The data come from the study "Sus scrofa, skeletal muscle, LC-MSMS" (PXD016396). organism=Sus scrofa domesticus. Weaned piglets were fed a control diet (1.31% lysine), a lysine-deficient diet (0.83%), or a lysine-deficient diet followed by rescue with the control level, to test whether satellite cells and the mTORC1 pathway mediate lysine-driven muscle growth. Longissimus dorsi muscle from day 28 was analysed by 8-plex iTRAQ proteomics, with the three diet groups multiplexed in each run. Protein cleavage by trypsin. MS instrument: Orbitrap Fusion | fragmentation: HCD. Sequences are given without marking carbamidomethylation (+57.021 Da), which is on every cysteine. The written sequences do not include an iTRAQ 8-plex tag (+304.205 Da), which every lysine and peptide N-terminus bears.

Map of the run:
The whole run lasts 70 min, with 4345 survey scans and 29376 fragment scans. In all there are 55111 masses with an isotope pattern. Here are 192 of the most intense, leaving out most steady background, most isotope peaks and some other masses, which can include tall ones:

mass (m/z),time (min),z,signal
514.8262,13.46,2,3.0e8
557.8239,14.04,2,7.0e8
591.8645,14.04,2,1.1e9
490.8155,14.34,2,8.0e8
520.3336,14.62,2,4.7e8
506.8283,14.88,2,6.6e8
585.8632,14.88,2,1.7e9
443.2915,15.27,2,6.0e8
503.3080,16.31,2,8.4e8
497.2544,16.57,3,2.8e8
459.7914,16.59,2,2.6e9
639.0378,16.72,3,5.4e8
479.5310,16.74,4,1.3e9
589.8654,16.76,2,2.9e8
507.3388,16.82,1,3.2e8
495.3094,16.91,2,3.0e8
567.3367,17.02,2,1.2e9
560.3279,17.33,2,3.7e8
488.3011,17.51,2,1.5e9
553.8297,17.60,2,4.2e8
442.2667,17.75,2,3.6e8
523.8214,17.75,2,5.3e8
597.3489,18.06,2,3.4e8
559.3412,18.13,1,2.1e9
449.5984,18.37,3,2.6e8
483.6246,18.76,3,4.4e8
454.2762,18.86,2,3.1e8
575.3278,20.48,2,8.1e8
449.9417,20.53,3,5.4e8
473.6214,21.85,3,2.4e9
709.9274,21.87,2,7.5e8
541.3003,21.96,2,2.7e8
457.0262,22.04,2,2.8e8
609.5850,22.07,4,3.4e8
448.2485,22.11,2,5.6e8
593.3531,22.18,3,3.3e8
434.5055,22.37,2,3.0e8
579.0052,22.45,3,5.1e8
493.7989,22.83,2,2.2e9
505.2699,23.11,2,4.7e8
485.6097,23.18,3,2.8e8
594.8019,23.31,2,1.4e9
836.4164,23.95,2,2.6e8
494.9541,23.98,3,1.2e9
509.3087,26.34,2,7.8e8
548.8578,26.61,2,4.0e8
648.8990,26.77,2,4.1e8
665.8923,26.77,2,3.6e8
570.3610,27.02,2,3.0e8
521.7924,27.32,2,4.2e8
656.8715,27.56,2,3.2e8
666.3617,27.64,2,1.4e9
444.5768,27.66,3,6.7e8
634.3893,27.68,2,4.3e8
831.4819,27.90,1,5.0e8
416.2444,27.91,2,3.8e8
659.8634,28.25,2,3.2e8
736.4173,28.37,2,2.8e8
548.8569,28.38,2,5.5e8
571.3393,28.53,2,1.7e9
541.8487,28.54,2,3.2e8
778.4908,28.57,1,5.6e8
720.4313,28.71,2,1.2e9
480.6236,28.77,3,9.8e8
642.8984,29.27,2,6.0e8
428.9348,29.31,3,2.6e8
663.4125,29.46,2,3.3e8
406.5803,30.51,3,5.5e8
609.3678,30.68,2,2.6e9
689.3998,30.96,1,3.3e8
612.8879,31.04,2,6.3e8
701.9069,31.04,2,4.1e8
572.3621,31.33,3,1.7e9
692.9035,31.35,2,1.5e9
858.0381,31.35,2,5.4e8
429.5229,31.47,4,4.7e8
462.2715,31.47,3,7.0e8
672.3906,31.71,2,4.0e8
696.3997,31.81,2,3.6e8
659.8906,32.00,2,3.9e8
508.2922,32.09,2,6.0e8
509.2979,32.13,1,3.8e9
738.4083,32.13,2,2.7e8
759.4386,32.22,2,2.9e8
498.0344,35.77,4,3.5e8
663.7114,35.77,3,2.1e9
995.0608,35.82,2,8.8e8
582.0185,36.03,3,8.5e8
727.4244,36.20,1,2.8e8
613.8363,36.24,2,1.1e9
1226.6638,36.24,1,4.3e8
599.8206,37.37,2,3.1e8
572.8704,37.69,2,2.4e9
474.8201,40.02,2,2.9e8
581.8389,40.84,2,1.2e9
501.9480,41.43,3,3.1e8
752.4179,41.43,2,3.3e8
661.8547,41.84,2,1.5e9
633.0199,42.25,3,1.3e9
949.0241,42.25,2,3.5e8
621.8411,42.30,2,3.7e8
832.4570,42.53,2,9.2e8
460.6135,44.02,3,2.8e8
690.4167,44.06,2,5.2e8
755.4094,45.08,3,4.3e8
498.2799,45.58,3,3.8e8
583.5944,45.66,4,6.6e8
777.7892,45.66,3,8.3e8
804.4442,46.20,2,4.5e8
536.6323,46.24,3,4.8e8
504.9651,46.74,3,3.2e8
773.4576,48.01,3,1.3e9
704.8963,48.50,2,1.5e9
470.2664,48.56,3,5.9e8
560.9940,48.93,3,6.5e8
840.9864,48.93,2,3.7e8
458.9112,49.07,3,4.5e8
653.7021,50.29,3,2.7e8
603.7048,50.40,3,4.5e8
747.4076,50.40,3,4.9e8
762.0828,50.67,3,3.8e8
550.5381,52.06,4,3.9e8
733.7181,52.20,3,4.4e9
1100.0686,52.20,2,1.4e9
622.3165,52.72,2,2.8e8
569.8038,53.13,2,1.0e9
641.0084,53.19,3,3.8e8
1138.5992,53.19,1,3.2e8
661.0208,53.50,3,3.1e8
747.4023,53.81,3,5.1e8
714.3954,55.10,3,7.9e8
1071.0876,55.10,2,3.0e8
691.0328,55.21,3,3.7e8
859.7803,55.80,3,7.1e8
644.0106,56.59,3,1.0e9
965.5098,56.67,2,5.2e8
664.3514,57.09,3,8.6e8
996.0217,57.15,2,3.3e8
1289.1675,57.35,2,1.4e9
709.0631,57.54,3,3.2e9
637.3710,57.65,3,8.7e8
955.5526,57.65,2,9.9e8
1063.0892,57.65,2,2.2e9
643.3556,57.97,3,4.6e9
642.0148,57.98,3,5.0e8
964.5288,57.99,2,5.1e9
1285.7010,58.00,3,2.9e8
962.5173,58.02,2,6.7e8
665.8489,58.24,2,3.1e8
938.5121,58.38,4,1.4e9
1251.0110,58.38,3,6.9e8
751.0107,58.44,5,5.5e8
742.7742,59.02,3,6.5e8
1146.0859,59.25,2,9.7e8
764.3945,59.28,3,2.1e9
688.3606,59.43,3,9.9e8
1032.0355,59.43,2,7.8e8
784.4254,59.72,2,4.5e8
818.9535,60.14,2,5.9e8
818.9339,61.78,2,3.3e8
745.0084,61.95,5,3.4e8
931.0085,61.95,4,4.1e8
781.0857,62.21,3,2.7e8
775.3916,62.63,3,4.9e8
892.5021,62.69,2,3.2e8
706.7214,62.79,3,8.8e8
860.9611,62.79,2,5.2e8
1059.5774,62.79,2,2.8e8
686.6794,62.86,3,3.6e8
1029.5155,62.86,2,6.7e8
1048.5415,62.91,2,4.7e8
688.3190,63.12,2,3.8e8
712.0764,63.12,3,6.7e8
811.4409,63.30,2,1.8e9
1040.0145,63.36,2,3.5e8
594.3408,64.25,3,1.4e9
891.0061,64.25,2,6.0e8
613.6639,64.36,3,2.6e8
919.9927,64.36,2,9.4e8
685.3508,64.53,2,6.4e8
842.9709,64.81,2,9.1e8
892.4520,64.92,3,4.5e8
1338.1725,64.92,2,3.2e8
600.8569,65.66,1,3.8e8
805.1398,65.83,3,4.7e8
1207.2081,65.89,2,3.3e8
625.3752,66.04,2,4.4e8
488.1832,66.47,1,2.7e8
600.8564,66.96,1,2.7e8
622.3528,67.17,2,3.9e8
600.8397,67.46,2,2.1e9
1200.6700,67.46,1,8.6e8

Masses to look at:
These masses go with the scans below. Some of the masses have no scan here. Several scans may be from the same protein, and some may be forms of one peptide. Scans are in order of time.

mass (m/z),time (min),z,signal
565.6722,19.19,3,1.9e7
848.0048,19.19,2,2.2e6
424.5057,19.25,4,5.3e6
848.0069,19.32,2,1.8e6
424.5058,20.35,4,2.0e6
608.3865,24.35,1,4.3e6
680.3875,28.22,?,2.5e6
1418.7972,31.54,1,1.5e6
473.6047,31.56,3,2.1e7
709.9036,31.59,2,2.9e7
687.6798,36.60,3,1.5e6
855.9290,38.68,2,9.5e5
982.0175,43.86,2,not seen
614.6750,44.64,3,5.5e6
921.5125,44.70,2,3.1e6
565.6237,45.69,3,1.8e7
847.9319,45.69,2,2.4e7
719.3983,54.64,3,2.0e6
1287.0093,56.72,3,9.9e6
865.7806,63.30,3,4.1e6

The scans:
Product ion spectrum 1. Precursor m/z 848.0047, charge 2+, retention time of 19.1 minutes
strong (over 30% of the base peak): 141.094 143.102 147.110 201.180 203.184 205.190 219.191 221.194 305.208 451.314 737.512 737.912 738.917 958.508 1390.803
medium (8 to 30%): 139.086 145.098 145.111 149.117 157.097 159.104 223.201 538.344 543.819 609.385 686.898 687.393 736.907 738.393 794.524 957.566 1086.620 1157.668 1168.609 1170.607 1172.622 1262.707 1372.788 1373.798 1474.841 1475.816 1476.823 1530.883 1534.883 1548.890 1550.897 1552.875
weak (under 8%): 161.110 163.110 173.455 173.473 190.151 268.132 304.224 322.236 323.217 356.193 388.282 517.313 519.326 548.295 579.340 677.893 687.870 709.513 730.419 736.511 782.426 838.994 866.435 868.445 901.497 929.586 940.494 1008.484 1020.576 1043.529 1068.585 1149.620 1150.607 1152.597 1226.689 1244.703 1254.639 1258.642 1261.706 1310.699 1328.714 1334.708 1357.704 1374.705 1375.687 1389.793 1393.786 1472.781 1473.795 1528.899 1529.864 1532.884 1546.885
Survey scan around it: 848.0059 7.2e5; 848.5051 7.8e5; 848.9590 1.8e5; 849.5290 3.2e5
Match: KGYEASK (fairly confident)
Source protein: Nebulin isoform 3 (A0A481BBQ7)
Labelled peaks: 451.314 = y1; 538.344 = y2; 609.385 = y3; 901.497 = y5; 958.508 = y6; 737.512 = b1; 794.524 = b2; 1086.620 = b4; 543.819 = b4²⁺; 1157.668 = b5; 579.340 = b5²⁺; 1244.703 = b6; 940.494 = y6-H2O; 1226.689 = b6-H2O; 709.513 = a1; 929.586 = a3; 838.994 = precursor-H2O²⁺; 305.208 = whole tag

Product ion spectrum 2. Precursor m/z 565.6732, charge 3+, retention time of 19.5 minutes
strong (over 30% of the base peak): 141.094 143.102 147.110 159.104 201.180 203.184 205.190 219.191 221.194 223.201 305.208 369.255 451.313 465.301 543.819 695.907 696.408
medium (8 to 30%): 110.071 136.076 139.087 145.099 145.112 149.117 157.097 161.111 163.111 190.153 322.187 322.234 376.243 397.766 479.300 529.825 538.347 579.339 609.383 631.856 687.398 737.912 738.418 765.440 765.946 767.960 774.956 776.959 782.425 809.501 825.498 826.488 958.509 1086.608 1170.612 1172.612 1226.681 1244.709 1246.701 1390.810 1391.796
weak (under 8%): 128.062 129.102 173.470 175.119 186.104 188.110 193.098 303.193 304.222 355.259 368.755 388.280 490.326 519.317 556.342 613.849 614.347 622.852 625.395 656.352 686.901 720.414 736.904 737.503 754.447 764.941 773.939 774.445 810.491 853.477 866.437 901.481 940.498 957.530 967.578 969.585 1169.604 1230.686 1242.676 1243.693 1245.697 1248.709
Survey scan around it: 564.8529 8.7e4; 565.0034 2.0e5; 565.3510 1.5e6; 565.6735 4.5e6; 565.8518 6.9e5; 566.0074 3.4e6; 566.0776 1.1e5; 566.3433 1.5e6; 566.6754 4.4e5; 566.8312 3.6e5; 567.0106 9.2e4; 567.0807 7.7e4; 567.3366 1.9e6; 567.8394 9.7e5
Same neutral mass as scan 1, in a different charge state and at about the same time. Recurring here: scan 1's b4²⁺, b5²⁺, b6, y1, y2, y3, y5 and y6.
Match: KGYEASK (confident)
Source protein: Nebulin isoform 3 (A0A481BBQ7)
Labelled peaks: 451.313 = y1; 538.347 = y2; 609.383 = y3; 738.418 = y4; 901.481 = y5; 958.509 = y6; 737.503 = b1; 369.255 = b1²⁺; 397.766 = b2²⁺; 479.300 = b3²⁺; 543.819 = b4²⁺; 579.339 = b5²⁺; 1244.709 = b6; 622.852 = b6²⁺; 720.414 = y4-H2O; 940.498 = y6-H2O; 1226.681 = b6-H2O; 613.849 = b6-H2O²⁺; 614.347 = b6-NH3²⁺; 136.076 = imm(Y); 305.208 = whole tag

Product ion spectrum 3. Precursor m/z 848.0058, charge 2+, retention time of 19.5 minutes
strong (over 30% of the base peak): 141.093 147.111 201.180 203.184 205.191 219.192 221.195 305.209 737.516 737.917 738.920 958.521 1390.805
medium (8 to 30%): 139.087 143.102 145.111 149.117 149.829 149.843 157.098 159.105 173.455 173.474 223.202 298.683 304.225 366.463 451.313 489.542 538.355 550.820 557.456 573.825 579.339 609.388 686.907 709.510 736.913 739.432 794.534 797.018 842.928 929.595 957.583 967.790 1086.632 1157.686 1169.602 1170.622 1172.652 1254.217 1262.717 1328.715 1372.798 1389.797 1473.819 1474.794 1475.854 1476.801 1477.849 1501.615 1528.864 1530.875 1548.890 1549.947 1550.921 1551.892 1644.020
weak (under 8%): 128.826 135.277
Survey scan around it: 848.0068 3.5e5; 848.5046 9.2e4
The same neutral mass as scan 2, in a different charge state and at about the same time. The peaks in common include scan 2's b1, b5²⁺, y1, y2, y3 and y6.
Match: KGYEASK (confident)
Source protein: Nebulin isoform 3 (A0A481BBQ7)
Labelled peaks: 451.313 = y1; 538.355 = y2; 609.388 = y3; 958.521 = y6; 737.516 = b1; 794.534 = b2; 957.583 = b3; 1086.632 = b4; 1157.686 = b5; 579.339 = b5²⁺; 709.510 = a1; 929.595 = a3

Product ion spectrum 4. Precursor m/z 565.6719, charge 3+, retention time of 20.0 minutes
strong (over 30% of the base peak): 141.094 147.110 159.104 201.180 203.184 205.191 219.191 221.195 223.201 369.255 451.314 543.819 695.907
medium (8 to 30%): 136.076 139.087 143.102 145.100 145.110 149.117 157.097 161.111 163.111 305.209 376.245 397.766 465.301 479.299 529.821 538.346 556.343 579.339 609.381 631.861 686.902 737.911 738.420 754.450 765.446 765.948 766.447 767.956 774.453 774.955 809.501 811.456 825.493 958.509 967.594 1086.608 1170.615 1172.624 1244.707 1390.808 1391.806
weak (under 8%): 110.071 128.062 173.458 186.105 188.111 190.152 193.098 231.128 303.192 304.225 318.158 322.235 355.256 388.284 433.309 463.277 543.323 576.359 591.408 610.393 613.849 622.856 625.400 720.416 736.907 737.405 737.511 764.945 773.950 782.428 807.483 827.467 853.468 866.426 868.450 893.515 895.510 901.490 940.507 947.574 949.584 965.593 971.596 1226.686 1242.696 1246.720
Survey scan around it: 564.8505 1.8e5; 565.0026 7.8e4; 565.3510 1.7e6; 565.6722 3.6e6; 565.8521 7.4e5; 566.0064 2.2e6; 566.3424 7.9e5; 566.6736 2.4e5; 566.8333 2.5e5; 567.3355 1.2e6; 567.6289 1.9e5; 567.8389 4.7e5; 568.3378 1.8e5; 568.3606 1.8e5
The same neutral mass as scan 1, at another charge. The peaks in common include that scan's b4²⁺, b5²⁺, b6, y1, y2, y3, y5 and y6.
Match: KGYEASK (confident)
Source protein: Nebulin isoform 3 (A0A481BBQ7)
Labelled peaks: 451.314 = y1; 538.346 = y2; 609.381 = y3; 738.420 = y4; 901.490 = y5; 958.509 = y6; 737.511 = b1; 369.255 = b1²⁺; 397.766 = b2²⁺; 479.299 = b3²⁺; 543.819 = b4²⁺; 579.339 = b5²⁺; 1244.707 = b6; 622.856 = b6²⁺; 720.416 = y4-H2O; 940.507 = y6-H2O; 1226.686 = b6-H2O; 613.849 = b6-H2O²⁺; 136.076 = imm(Y); 305.209 = whole tag

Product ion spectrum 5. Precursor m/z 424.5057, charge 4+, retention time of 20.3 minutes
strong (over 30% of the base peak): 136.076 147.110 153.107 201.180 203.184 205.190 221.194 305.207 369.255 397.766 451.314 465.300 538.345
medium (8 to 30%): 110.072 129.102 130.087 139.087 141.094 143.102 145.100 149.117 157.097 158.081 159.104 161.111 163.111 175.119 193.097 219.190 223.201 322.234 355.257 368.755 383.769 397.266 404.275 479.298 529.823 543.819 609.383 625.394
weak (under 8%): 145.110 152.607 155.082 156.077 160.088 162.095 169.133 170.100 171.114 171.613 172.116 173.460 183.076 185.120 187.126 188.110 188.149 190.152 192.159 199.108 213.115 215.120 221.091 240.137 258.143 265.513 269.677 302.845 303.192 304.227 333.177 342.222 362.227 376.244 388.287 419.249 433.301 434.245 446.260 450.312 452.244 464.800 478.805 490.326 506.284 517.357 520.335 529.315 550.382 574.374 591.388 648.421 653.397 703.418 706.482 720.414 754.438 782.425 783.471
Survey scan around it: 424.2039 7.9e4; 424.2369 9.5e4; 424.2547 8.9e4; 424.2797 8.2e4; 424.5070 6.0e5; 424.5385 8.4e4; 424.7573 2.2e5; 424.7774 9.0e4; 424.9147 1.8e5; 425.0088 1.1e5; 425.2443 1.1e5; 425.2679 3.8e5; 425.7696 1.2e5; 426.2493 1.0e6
The same neutral mass as scan 4, in a different charge state and at about the same time. The peaks in common include scan 4's b1²⁺, b2²⁺, b3²⁺, b4²⁺, y1, y2 and y3.
Match: KGYEASK (confident)
Source protein: Nebulin isoform 3 (A0A481BBQ7)
Labelled peaks: 451.314 = y1; 538.345 = y2; 269.677 = y2²⁺; 609.383 = y3; 369.255 = b1²⁺; 397.766 = b2²⁺; 479.298 = b3²⁺; 543.819 = b4²⁺; 433.301 = y1-H2O; 520.335 = y2-H2O; 720.414 = y4-H2O; 136.076 = imm(Y); 305.207 = whole tag

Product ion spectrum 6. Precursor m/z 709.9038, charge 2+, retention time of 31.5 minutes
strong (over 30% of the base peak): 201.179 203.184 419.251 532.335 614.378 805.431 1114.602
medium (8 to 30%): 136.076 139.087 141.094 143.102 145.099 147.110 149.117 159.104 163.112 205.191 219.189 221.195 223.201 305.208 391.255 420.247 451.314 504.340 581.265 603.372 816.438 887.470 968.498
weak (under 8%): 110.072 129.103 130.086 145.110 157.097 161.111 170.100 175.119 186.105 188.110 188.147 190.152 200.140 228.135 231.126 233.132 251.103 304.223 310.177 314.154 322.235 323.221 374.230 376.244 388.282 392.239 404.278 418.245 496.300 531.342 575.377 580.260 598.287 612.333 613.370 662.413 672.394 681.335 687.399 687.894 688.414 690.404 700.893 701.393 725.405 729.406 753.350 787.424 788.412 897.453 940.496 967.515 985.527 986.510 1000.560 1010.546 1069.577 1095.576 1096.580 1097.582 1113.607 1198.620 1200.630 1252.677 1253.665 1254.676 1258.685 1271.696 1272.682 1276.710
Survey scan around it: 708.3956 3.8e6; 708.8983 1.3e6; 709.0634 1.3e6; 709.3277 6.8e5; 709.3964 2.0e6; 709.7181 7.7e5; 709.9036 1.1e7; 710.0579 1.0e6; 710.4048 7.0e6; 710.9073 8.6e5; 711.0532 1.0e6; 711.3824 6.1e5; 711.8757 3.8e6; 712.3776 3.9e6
Match: NIASDYK (confident)
Source protein: Nebulin isoform 3 (A0A481BBQ7)
Labelled peaks: 451.314 = y1; 614.378 = y2; 729.406 = y3; 816.438 = y4; 887.470 = y5; 1000.560 = y6; 419.251 = b1; 532.335 = b2; 603.372 = b3; 690.404 = b4; 805.431 = b5; 968.498 = b6; 672.394 = b4-H2O; 787.424 = b5-H2O; 788.412 = b5-NH3; 391.255 = a1; 504.340 = a2; 575.377 = a3; 662.413 = a4; 940.496 = a6; 700.893 = precursor-H2O²⁺; 701.393 = precursor-NH3²⁺; 136.076 = imm(Y); 305.208 = whole tag

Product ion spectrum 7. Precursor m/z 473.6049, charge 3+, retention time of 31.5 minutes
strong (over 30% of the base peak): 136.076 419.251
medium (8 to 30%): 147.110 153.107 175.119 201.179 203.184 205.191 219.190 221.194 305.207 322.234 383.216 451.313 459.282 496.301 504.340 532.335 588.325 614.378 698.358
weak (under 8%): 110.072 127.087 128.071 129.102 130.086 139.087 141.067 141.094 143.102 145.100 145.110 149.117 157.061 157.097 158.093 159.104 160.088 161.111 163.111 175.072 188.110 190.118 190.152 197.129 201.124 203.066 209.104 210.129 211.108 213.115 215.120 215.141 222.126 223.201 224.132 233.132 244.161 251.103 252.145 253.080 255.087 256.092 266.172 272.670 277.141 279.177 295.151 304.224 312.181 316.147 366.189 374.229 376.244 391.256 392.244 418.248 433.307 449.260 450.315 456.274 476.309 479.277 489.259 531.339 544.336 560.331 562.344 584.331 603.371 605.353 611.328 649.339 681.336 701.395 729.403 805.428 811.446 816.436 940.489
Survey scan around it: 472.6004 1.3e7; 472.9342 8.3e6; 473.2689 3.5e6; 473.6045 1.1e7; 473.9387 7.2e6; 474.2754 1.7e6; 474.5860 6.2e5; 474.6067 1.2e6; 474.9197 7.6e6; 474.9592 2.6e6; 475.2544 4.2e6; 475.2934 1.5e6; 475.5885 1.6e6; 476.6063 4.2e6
The same neutral mass as scan 6, in a different charge state and at about the same time. The peaks in common include that scan's b1, b2, b3, b5, y1, y2, y3 and y4.
Match: NIASDYK (confident)
Source protein: Nebulin isoform 3 (A0A481BBQ7)
Labelled peaks: 451.313 = y1; 614.378 = y2; 729.403 = y3; 816.436 = y4; 419.251 = b1; 532.335 = b2; 603.371 = b3; 805.428 = b5; 391.256 = a1; 504.340 = a2; 136.076 = imm(Y)

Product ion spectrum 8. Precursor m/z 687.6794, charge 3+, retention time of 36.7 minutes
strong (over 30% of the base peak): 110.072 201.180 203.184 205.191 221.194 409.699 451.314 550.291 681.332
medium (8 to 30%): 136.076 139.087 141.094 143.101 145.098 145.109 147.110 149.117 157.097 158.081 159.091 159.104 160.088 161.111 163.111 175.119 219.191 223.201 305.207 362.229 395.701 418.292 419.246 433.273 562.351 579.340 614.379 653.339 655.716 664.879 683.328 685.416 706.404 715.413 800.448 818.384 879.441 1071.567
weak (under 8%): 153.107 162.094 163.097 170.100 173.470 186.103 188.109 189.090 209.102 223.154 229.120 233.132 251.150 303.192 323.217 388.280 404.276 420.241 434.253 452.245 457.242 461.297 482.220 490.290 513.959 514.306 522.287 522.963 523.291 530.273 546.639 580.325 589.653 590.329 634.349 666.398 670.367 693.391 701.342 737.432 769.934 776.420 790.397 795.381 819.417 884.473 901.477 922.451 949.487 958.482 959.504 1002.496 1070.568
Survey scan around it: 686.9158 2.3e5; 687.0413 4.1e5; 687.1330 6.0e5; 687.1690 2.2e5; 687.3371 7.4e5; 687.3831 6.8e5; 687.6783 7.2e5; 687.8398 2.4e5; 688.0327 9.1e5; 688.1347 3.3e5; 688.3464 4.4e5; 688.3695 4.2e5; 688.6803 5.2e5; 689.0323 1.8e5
Match: NMMHIQSDN[Deamidated]AYK (fairly confident)
Source protein: Nebulin isoform 3 (A0A481BBQ7)
Labelled peaks: 451.314 = y1; 614.379 = y2; 685.416 = y3; 800.448 = y4; 1002.496 = y6; 419.246 = b1; 550.291 = b2; 681.332 = b3; 818.384 = b4; 409.699 = b4²⁺; 530.273 = b6²⁺; 457.242 = b5-H2O²⁺; 653.339 = a3; 790.397 = a4; 110.072 = imm(H); 136.076 = imm(Y)

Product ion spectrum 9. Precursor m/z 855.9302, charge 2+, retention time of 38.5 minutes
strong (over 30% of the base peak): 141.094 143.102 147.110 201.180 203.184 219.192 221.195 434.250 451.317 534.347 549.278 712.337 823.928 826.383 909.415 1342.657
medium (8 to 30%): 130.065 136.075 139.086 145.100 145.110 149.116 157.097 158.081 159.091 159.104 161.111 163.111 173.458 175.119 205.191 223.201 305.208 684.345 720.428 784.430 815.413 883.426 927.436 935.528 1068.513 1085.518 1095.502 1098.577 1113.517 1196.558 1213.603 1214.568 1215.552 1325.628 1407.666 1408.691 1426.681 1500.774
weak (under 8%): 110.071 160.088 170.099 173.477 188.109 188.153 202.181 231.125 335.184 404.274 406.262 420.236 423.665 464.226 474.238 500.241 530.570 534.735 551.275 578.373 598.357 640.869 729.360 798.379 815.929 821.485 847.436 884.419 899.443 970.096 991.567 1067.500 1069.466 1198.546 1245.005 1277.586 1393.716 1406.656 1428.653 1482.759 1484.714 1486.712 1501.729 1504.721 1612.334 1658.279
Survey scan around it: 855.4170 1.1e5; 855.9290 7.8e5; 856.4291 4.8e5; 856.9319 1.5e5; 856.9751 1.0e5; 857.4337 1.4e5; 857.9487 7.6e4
Match: EDYNTWM[Oxidation]K (confident)
Source protein: Nebulin isoform 3 (A0A481BBQ7)
Labelled peaks: 451.317 = y1; 598.357 = y2; 784.430 = y3; 434.250 = b1; 549.278 = b2; 712.337 = b3; 826.383 = b4; 927.436 = b5; 1113.517 = b6; 720.428 = y3-CH4SO; 821.485 = y4-CH4SO; 935.528 = y5-CH4SO; 1098.577 = y6-CH4SO; 1213.603 = y7-CH4SO; 909.415 = b5-H2O; 1095.502 = b6-H2O; 406.262 = a1; 684.345 = a3; 899.443 = a5; 1085.518 = a6; 823.928 = precursor-CH4SO²⁺; 847.436 = precursor-NH3²⁺; 136.075 = imm(Y); 159.091 = imm(W)

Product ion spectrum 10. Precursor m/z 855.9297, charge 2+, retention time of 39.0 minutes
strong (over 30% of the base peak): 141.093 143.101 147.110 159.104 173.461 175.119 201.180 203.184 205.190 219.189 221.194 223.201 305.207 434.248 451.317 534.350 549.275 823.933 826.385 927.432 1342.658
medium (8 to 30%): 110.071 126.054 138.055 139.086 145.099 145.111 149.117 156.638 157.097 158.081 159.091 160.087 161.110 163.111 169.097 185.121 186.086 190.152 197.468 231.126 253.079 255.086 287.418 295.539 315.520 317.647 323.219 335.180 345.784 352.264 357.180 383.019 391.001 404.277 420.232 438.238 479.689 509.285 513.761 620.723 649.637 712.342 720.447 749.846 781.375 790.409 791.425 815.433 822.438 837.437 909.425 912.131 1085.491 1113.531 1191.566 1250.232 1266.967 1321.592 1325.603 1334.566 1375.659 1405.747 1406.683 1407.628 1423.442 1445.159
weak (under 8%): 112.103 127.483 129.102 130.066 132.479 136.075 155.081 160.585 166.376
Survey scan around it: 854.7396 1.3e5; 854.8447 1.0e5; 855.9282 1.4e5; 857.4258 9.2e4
The same precursor as scan 9 and at about the same time. Shared peaks include that scan's b1, b2, b3, b4, b5 and y1.
Match: EDYNTWM[Oxidation]K (confident)
Source protein: Nebulin isoform 3 (A0A481BBQ7)
Labelled peaks: 451.317 = y1; 434.248 = b1; 549.275 = b2; 712.342 = b3; 826.385 = b4; 927.432 = b5; 534.350 = y2-CH4SO; 909.425 = b5-H2O; 823.933 = precursor-CH4SO²⁺; 136.075 = imm(Y); 159.091 = imm(W)

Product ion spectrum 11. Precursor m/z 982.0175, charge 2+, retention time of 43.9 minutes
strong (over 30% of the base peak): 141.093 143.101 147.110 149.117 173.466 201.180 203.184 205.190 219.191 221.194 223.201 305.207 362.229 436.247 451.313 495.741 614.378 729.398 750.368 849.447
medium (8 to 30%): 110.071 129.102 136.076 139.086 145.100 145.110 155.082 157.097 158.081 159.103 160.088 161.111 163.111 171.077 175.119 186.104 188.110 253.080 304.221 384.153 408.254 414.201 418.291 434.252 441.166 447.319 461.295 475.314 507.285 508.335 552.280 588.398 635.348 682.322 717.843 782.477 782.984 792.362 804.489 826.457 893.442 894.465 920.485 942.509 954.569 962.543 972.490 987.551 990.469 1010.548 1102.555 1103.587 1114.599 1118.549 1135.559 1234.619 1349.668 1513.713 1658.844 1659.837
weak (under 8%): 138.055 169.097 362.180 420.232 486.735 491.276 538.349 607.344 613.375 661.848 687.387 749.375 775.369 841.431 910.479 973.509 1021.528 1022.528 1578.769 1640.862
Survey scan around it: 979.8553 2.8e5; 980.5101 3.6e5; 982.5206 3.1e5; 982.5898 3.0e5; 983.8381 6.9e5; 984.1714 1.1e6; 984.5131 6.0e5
Match: MAQDVATNVN[Deamidated]YK (confident)
Source protein: Nebulin isoform 3 (A0A481BBQ7)
Labelled peaks: 451.313 = y1; 614.378 = y2; 729.398 = y3; 942.509 = y5; 1114.599 = y7; 607.344 = y8²⁺; 436.247 = b1; 507.285 = b2; 635.348 = b3; 750.368 = b4; 849.447 = b5; 920.485 = b6; 1021.528 = b7; 1135.559 = b8; 1234.619 = b9; 1349.668 = b10; 1118.549 = b8-NH3; 408.254 = a1; 973.509 = precursor-NH3²⁺; 136.076 = imm(Y); 1022.528 = b7 isotope

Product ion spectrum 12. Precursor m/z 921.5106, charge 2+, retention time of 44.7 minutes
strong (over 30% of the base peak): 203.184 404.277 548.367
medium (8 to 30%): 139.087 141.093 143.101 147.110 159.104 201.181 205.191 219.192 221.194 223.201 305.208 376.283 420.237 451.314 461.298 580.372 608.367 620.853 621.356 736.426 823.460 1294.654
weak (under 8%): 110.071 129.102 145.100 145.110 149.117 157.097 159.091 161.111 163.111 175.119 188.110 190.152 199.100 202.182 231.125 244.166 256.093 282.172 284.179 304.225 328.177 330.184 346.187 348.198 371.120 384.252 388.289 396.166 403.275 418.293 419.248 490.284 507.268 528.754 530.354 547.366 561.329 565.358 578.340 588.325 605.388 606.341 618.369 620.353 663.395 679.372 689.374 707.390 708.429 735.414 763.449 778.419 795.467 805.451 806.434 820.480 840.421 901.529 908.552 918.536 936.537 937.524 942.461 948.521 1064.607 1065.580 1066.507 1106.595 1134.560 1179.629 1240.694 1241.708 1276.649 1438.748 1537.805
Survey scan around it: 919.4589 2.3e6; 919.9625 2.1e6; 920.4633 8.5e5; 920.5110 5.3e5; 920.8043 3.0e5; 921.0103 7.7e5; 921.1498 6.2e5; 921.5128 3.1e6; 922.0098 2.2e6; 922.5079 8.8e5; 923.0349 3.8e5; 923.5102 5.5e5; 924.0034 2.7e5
Match: VGFQSLQDDPK (confident)
Source protein: Nebulin isoform 3 (A0A481BBQ7)
Labelled peaks: 451.314 = y1; 548.367 = y2; 663.395 = y3; 778.419 = y4; 1106.595 = y7; 1438.748 = y10; 404.277 = b1; 461.298 = b2; 608.367 = b3; 736.426 = b4; 823.460 = b5; 936.537 = b6; 1064.607 = b7; 1179.629 = b8; 1294.654 = b9; 530.354 = y2-H2O; 805.451 = b5-H2O; 806.434 = b5-NH3; 918.536 = b6-H2O; 1276.649 = b9-H2O; 376.283 = a1; 580.372 = a3; 708.429 = a4; 795.467 = a5; 908.552 = a6

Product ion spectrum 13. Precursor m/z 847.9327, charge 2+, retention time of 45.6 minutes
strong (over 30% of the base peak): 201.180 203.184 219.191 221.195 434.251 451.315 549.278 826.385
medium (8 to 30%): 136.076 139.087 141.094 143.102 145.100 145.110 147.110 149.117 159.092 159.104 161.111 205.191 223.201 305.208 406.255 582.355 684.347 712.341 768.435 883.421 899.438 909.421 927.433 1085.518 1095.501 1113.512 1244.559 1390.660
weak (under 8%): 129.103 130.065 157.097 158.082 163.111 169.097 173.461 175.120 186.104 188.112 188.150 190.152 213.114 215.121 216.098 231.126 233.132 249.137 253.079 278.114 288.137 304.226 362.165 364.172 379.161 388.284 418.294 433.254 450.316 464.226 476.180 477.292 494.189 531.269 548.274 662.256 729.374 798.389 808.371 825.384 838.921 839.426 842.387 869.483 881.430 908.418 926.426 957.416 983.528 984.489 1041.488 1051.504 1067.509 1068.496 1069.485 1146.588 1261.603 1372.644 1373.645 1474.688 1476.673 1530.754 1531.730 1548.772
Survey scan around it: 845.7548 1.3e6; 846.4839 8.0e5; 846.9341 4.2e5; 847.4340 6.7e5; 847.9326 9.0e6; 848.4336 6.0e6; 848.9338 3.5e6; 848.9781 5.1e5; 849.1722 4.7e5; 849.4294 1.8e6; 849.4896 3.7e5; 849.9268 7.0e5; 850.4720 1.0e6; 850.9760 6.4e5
Relative to scan 10, this peptide measures about 15.99 Da lighter. Recurring here: scan 10's b1, b2, b3, b4, b5 and y1.
Match: EDYNTWMK (confident)
Source protein: Nebulin isoform 3 (A0A481BBQ7)
Labelled peaks: 451.315 = y1; 582.355 = y2; 768.435 = y3; 869.483 = y4; 983.528 = y5; 1146.588 = y6; 1261.603 = y7; 434.251 = b1; 549.278 = b2; 712.341 = b3; 826.385 = b4; 927.433 = b5; 1113.512 = b6; 1244.559 = b7; 531.269 = b2-H2O; 808.371 = b4-H2O; 909.421 = b5-H2O; 1095.501 = b6-H2O; 406.255 = a1; 684.347 = a3; 798.389 = a4; 899.438 = a5; 1085.518 = a6; 838.921 = precursor-H2O²⁺; 839.426 = precursor-NH3²⁺; 216.098 = int(NT); 278.114 = int(YN); 379.161 = int(YNT); 494.189 = int(DYNT); 136.076 = imm(Y); 159.092 = imm(W)

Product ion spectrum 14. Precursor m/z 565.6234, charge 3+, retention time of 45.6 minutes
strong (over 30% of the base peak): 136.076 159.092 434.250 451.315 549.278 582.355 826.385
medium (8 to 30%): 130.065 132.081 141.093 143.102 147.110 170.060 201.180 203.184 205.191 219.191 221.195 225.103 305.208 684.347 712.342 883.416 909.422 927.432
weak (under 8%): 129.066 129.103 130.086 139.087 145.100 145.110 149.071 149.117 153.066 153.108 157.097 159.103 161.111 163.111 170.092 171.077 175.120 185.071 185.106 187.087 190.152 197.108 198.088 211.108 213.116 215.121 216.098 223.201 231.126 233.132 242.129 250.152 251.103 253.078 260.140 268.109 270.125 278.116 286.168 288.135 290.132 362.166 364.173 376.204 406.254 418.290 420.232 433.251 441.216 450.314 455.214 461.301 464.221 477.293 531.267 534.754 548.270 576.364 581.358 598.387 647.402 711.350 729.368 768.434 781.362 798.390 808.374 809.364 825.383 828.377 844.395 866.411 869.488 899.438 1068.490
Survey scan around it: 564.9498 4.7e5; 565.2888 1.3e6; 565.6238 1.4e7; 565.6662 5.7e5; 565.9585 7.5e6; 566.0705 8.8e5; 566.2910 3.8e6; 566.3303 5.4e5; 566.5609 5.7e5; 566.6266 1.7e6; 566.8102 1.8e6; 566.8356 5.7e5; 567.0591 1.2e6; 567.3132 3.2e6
The same neutral mass as scan 13, at another charge and at about the same time. The peaks in common include scan 13's b2, b3, b4, b5, y1, y2, y3 and y4.
Match: EDYNTWMK (confident)
Source protein: Nebulin isoform 3 (A0A481BBQ7)
Labelled peaks: 451.315 = y1; 582.355 = y2; 768.434 = y3; 869.488 = y4; 434.250 = b1; 549.278 = b2; 712.342 = b3; 826.385 = b4; 927.432 = b5; 376.204 = y3-NH3²⁺; 531.267 = b2-H2O; 808.374 = b4-H2O; 809.364 = b4-NH3; 909.422 = b5-H2O; 406.254 = a1; 684.347 = a3; 798.390 = a4; 899.438 = a5; 198.088 = int(NT-H2O); 216.098 = int(NT); 260.140 = int(TW-CO); 270.125 = int(TW-H2O); 288.135 = int(TW); 136.076 = imm(Y); 159.092 = imm(W)

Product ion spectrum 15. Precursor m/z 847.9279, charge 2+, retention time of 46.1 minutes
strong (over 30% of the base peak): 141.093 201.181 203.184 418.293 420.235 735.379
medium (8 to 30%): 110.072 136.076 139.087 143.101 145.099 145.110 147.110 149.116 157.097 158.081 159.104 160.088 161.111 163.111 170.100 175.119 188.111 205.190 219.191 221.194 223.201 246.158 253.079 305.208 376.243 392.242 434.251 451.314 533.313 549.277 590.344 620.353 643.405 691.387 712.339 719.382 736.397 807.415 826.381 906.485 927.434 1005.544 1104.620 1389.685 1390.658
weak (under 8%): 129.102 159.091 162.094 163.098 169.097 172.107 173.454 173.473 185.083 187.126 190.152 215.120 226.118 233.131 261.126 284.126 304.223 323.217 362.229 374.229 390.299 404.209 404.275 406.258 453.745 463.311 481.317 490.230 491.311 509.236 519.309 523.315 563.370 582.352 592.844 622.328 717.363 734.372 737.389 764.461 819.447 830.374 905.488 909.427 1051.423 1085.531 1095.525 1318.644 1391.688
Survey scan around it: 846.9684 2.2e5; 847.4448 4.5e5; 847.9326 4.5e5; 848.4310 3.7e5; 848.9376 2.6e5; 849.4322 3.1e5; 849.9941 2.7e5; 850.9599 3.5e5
The same neutral mass as scan 14, in a different charge state. Shared peaks include scan 14's b1, b2, b3, b4, b5, y1 and y2.
Match: EDYNTWMK (fairly confident)
Source protein: Nebulin isoform 3 (A0A481BBQ7)
Labelled peaks: 451.314 = y1; 582.352 = y2; 434.251 = b1; 549.277 = b2; 712.339 = b3; 826.381 = b4; 927.434 = b5; 406.258 = a1; 136.076 = imm(Y); 159.091 = imm(W); 305.208 = whole tag

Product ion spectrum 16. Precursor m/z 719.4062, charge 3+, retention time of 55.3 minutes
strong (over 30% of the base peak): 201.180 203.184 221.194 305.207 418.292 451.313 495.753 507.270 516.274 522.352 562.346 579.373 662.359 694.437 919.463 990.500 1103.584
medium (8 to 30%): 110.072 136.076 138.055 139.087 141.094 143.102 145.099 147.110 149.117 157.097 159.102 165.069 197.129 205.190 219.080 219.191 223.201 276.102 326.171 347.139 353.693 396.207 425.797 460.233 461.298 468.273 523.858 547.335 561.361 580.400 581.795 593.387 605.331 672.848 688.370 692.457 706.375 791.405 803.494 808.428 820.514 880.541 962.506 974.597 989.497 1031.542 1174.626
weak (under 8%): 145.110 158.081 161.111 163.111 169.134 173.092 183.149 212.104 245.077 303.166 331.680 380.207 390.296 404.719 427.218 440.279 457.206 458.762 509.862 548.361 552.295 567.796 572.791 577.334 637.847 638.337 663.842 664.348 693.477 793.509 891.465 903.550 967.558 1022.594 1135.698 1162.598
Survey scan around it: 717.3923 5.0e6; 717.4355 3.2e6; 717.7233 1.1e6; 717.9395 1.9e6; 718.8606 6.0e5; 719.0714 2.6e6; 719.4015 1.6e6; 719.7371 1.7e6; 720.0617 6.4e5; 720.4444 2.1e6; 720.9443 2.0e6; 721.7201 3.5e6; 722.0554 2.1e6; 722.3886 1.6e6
Match: YHTPLDMLSVTAAK at M+1 (confident)
Source protein: Nebulin isoform 3 (A0A481BBQ7)
Labelled peaks: 451.313 = y1; 522.352 = y2; 593.387 = y3; 694.437 = y4; 793.509 = y5; 880.541 = y6; 468.273 = b1; 605.331 = b2; 303.166 = b2²⁺; 706.375 = b3; 353.693 = b3²⁺; 458.762 = b5²⁺; 1031.542 = b6; 516.274 = b6²⁺; 581.795 = b7²⁺; 638.337 = b8²⁺; 688.370 = b3-H2O; 507.270 = b6-H2O²⁺; 572.791 = b7-H2O²⁺; 672.848 = b9-H2O²⁺; 808.428 = b12-H2O²⁺; 440.279 = a1; 577.334 = a2; 326.171 = int(PLD); 427.218 = int(TPLD); 457.206 = int(PLDM); 110.072 = imm(H); 136.076 = imm(Y)

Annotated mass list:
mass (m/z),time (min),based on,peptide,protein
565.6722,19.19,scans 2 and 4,KGYEASK,Nebulin isoform 3 (A0A481BBQ7)
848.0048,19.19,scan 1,KGYEASK,Nebulin isoform 3 (A0A481BBQ7)
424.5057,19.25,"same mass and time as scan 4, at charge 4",KGYEASK,Nebulin isoform 3 (A0A481BBQ7)
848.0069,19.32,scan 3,KGYEASK,Nebulin isoform 3 (A0A481BBQ7)
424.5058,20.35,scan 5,KGYEASK,Nebulin isoform 3 (A0A481BBQ7)
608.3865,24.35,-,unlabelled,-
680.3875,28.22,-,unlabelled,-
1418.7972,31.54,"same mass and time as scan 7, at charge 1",NIASDYK,Nebulin isoform 3 (A0A481BBQ7)
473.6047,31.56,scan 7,NIASDYK,Nebulin isoform 3 (A0A481BBQ7)
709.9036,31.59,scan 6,NIASDYK,Nebulin isoform 3 (A0A481BBQ7)
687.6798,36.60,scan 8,NMMHIQSDN[Deamidated]AYK,Nebulin isoform 3 (A0A481BBQ7)
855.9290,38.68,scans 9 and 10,EDYNTWM[Oxidation]K,Nebulin isoform 3 (A0A481BBQ7)
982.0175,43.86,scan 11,MAQDVATNVN[Deamidated]YK,Nebulin isoform 3 (A0A481BBQ7)
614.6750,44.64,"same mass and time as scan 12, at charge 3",VGFQSLQDDPK,Nebulin isoform 3 (A0A481BBQ7)
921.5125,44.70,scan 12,VGFQSLQDDPK,Nebulin isoform 3 (A0A481BBQ7)
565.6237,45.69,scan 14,EDYNTWMK,Nebulin isoform 3 (A0A481BBQ7)
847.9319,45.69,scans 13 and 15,EDYNTWMK,Nebulin isoform 3 (A0A481BBQ7)
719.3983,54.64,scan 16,YHTPLDMLSVTAAK at M+1,Nebulin isoform 3 (A0A481BBQ7)
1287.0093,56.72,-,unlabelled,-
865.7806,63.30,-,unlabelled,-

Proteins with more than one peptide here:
- Scans 1, 2, 3, 4, 5, 6, 7, 8, 9, 10, 11, 12, 13, 14, 15 and 16: 7 peptides of Nebulin isoform 3 (A0A481BBQ7). These scans cover residues 1071-1081, 1153-1172, 1296-1302, 1366-1377, 1587-1593 and 1596-1609 of its 6704 residues.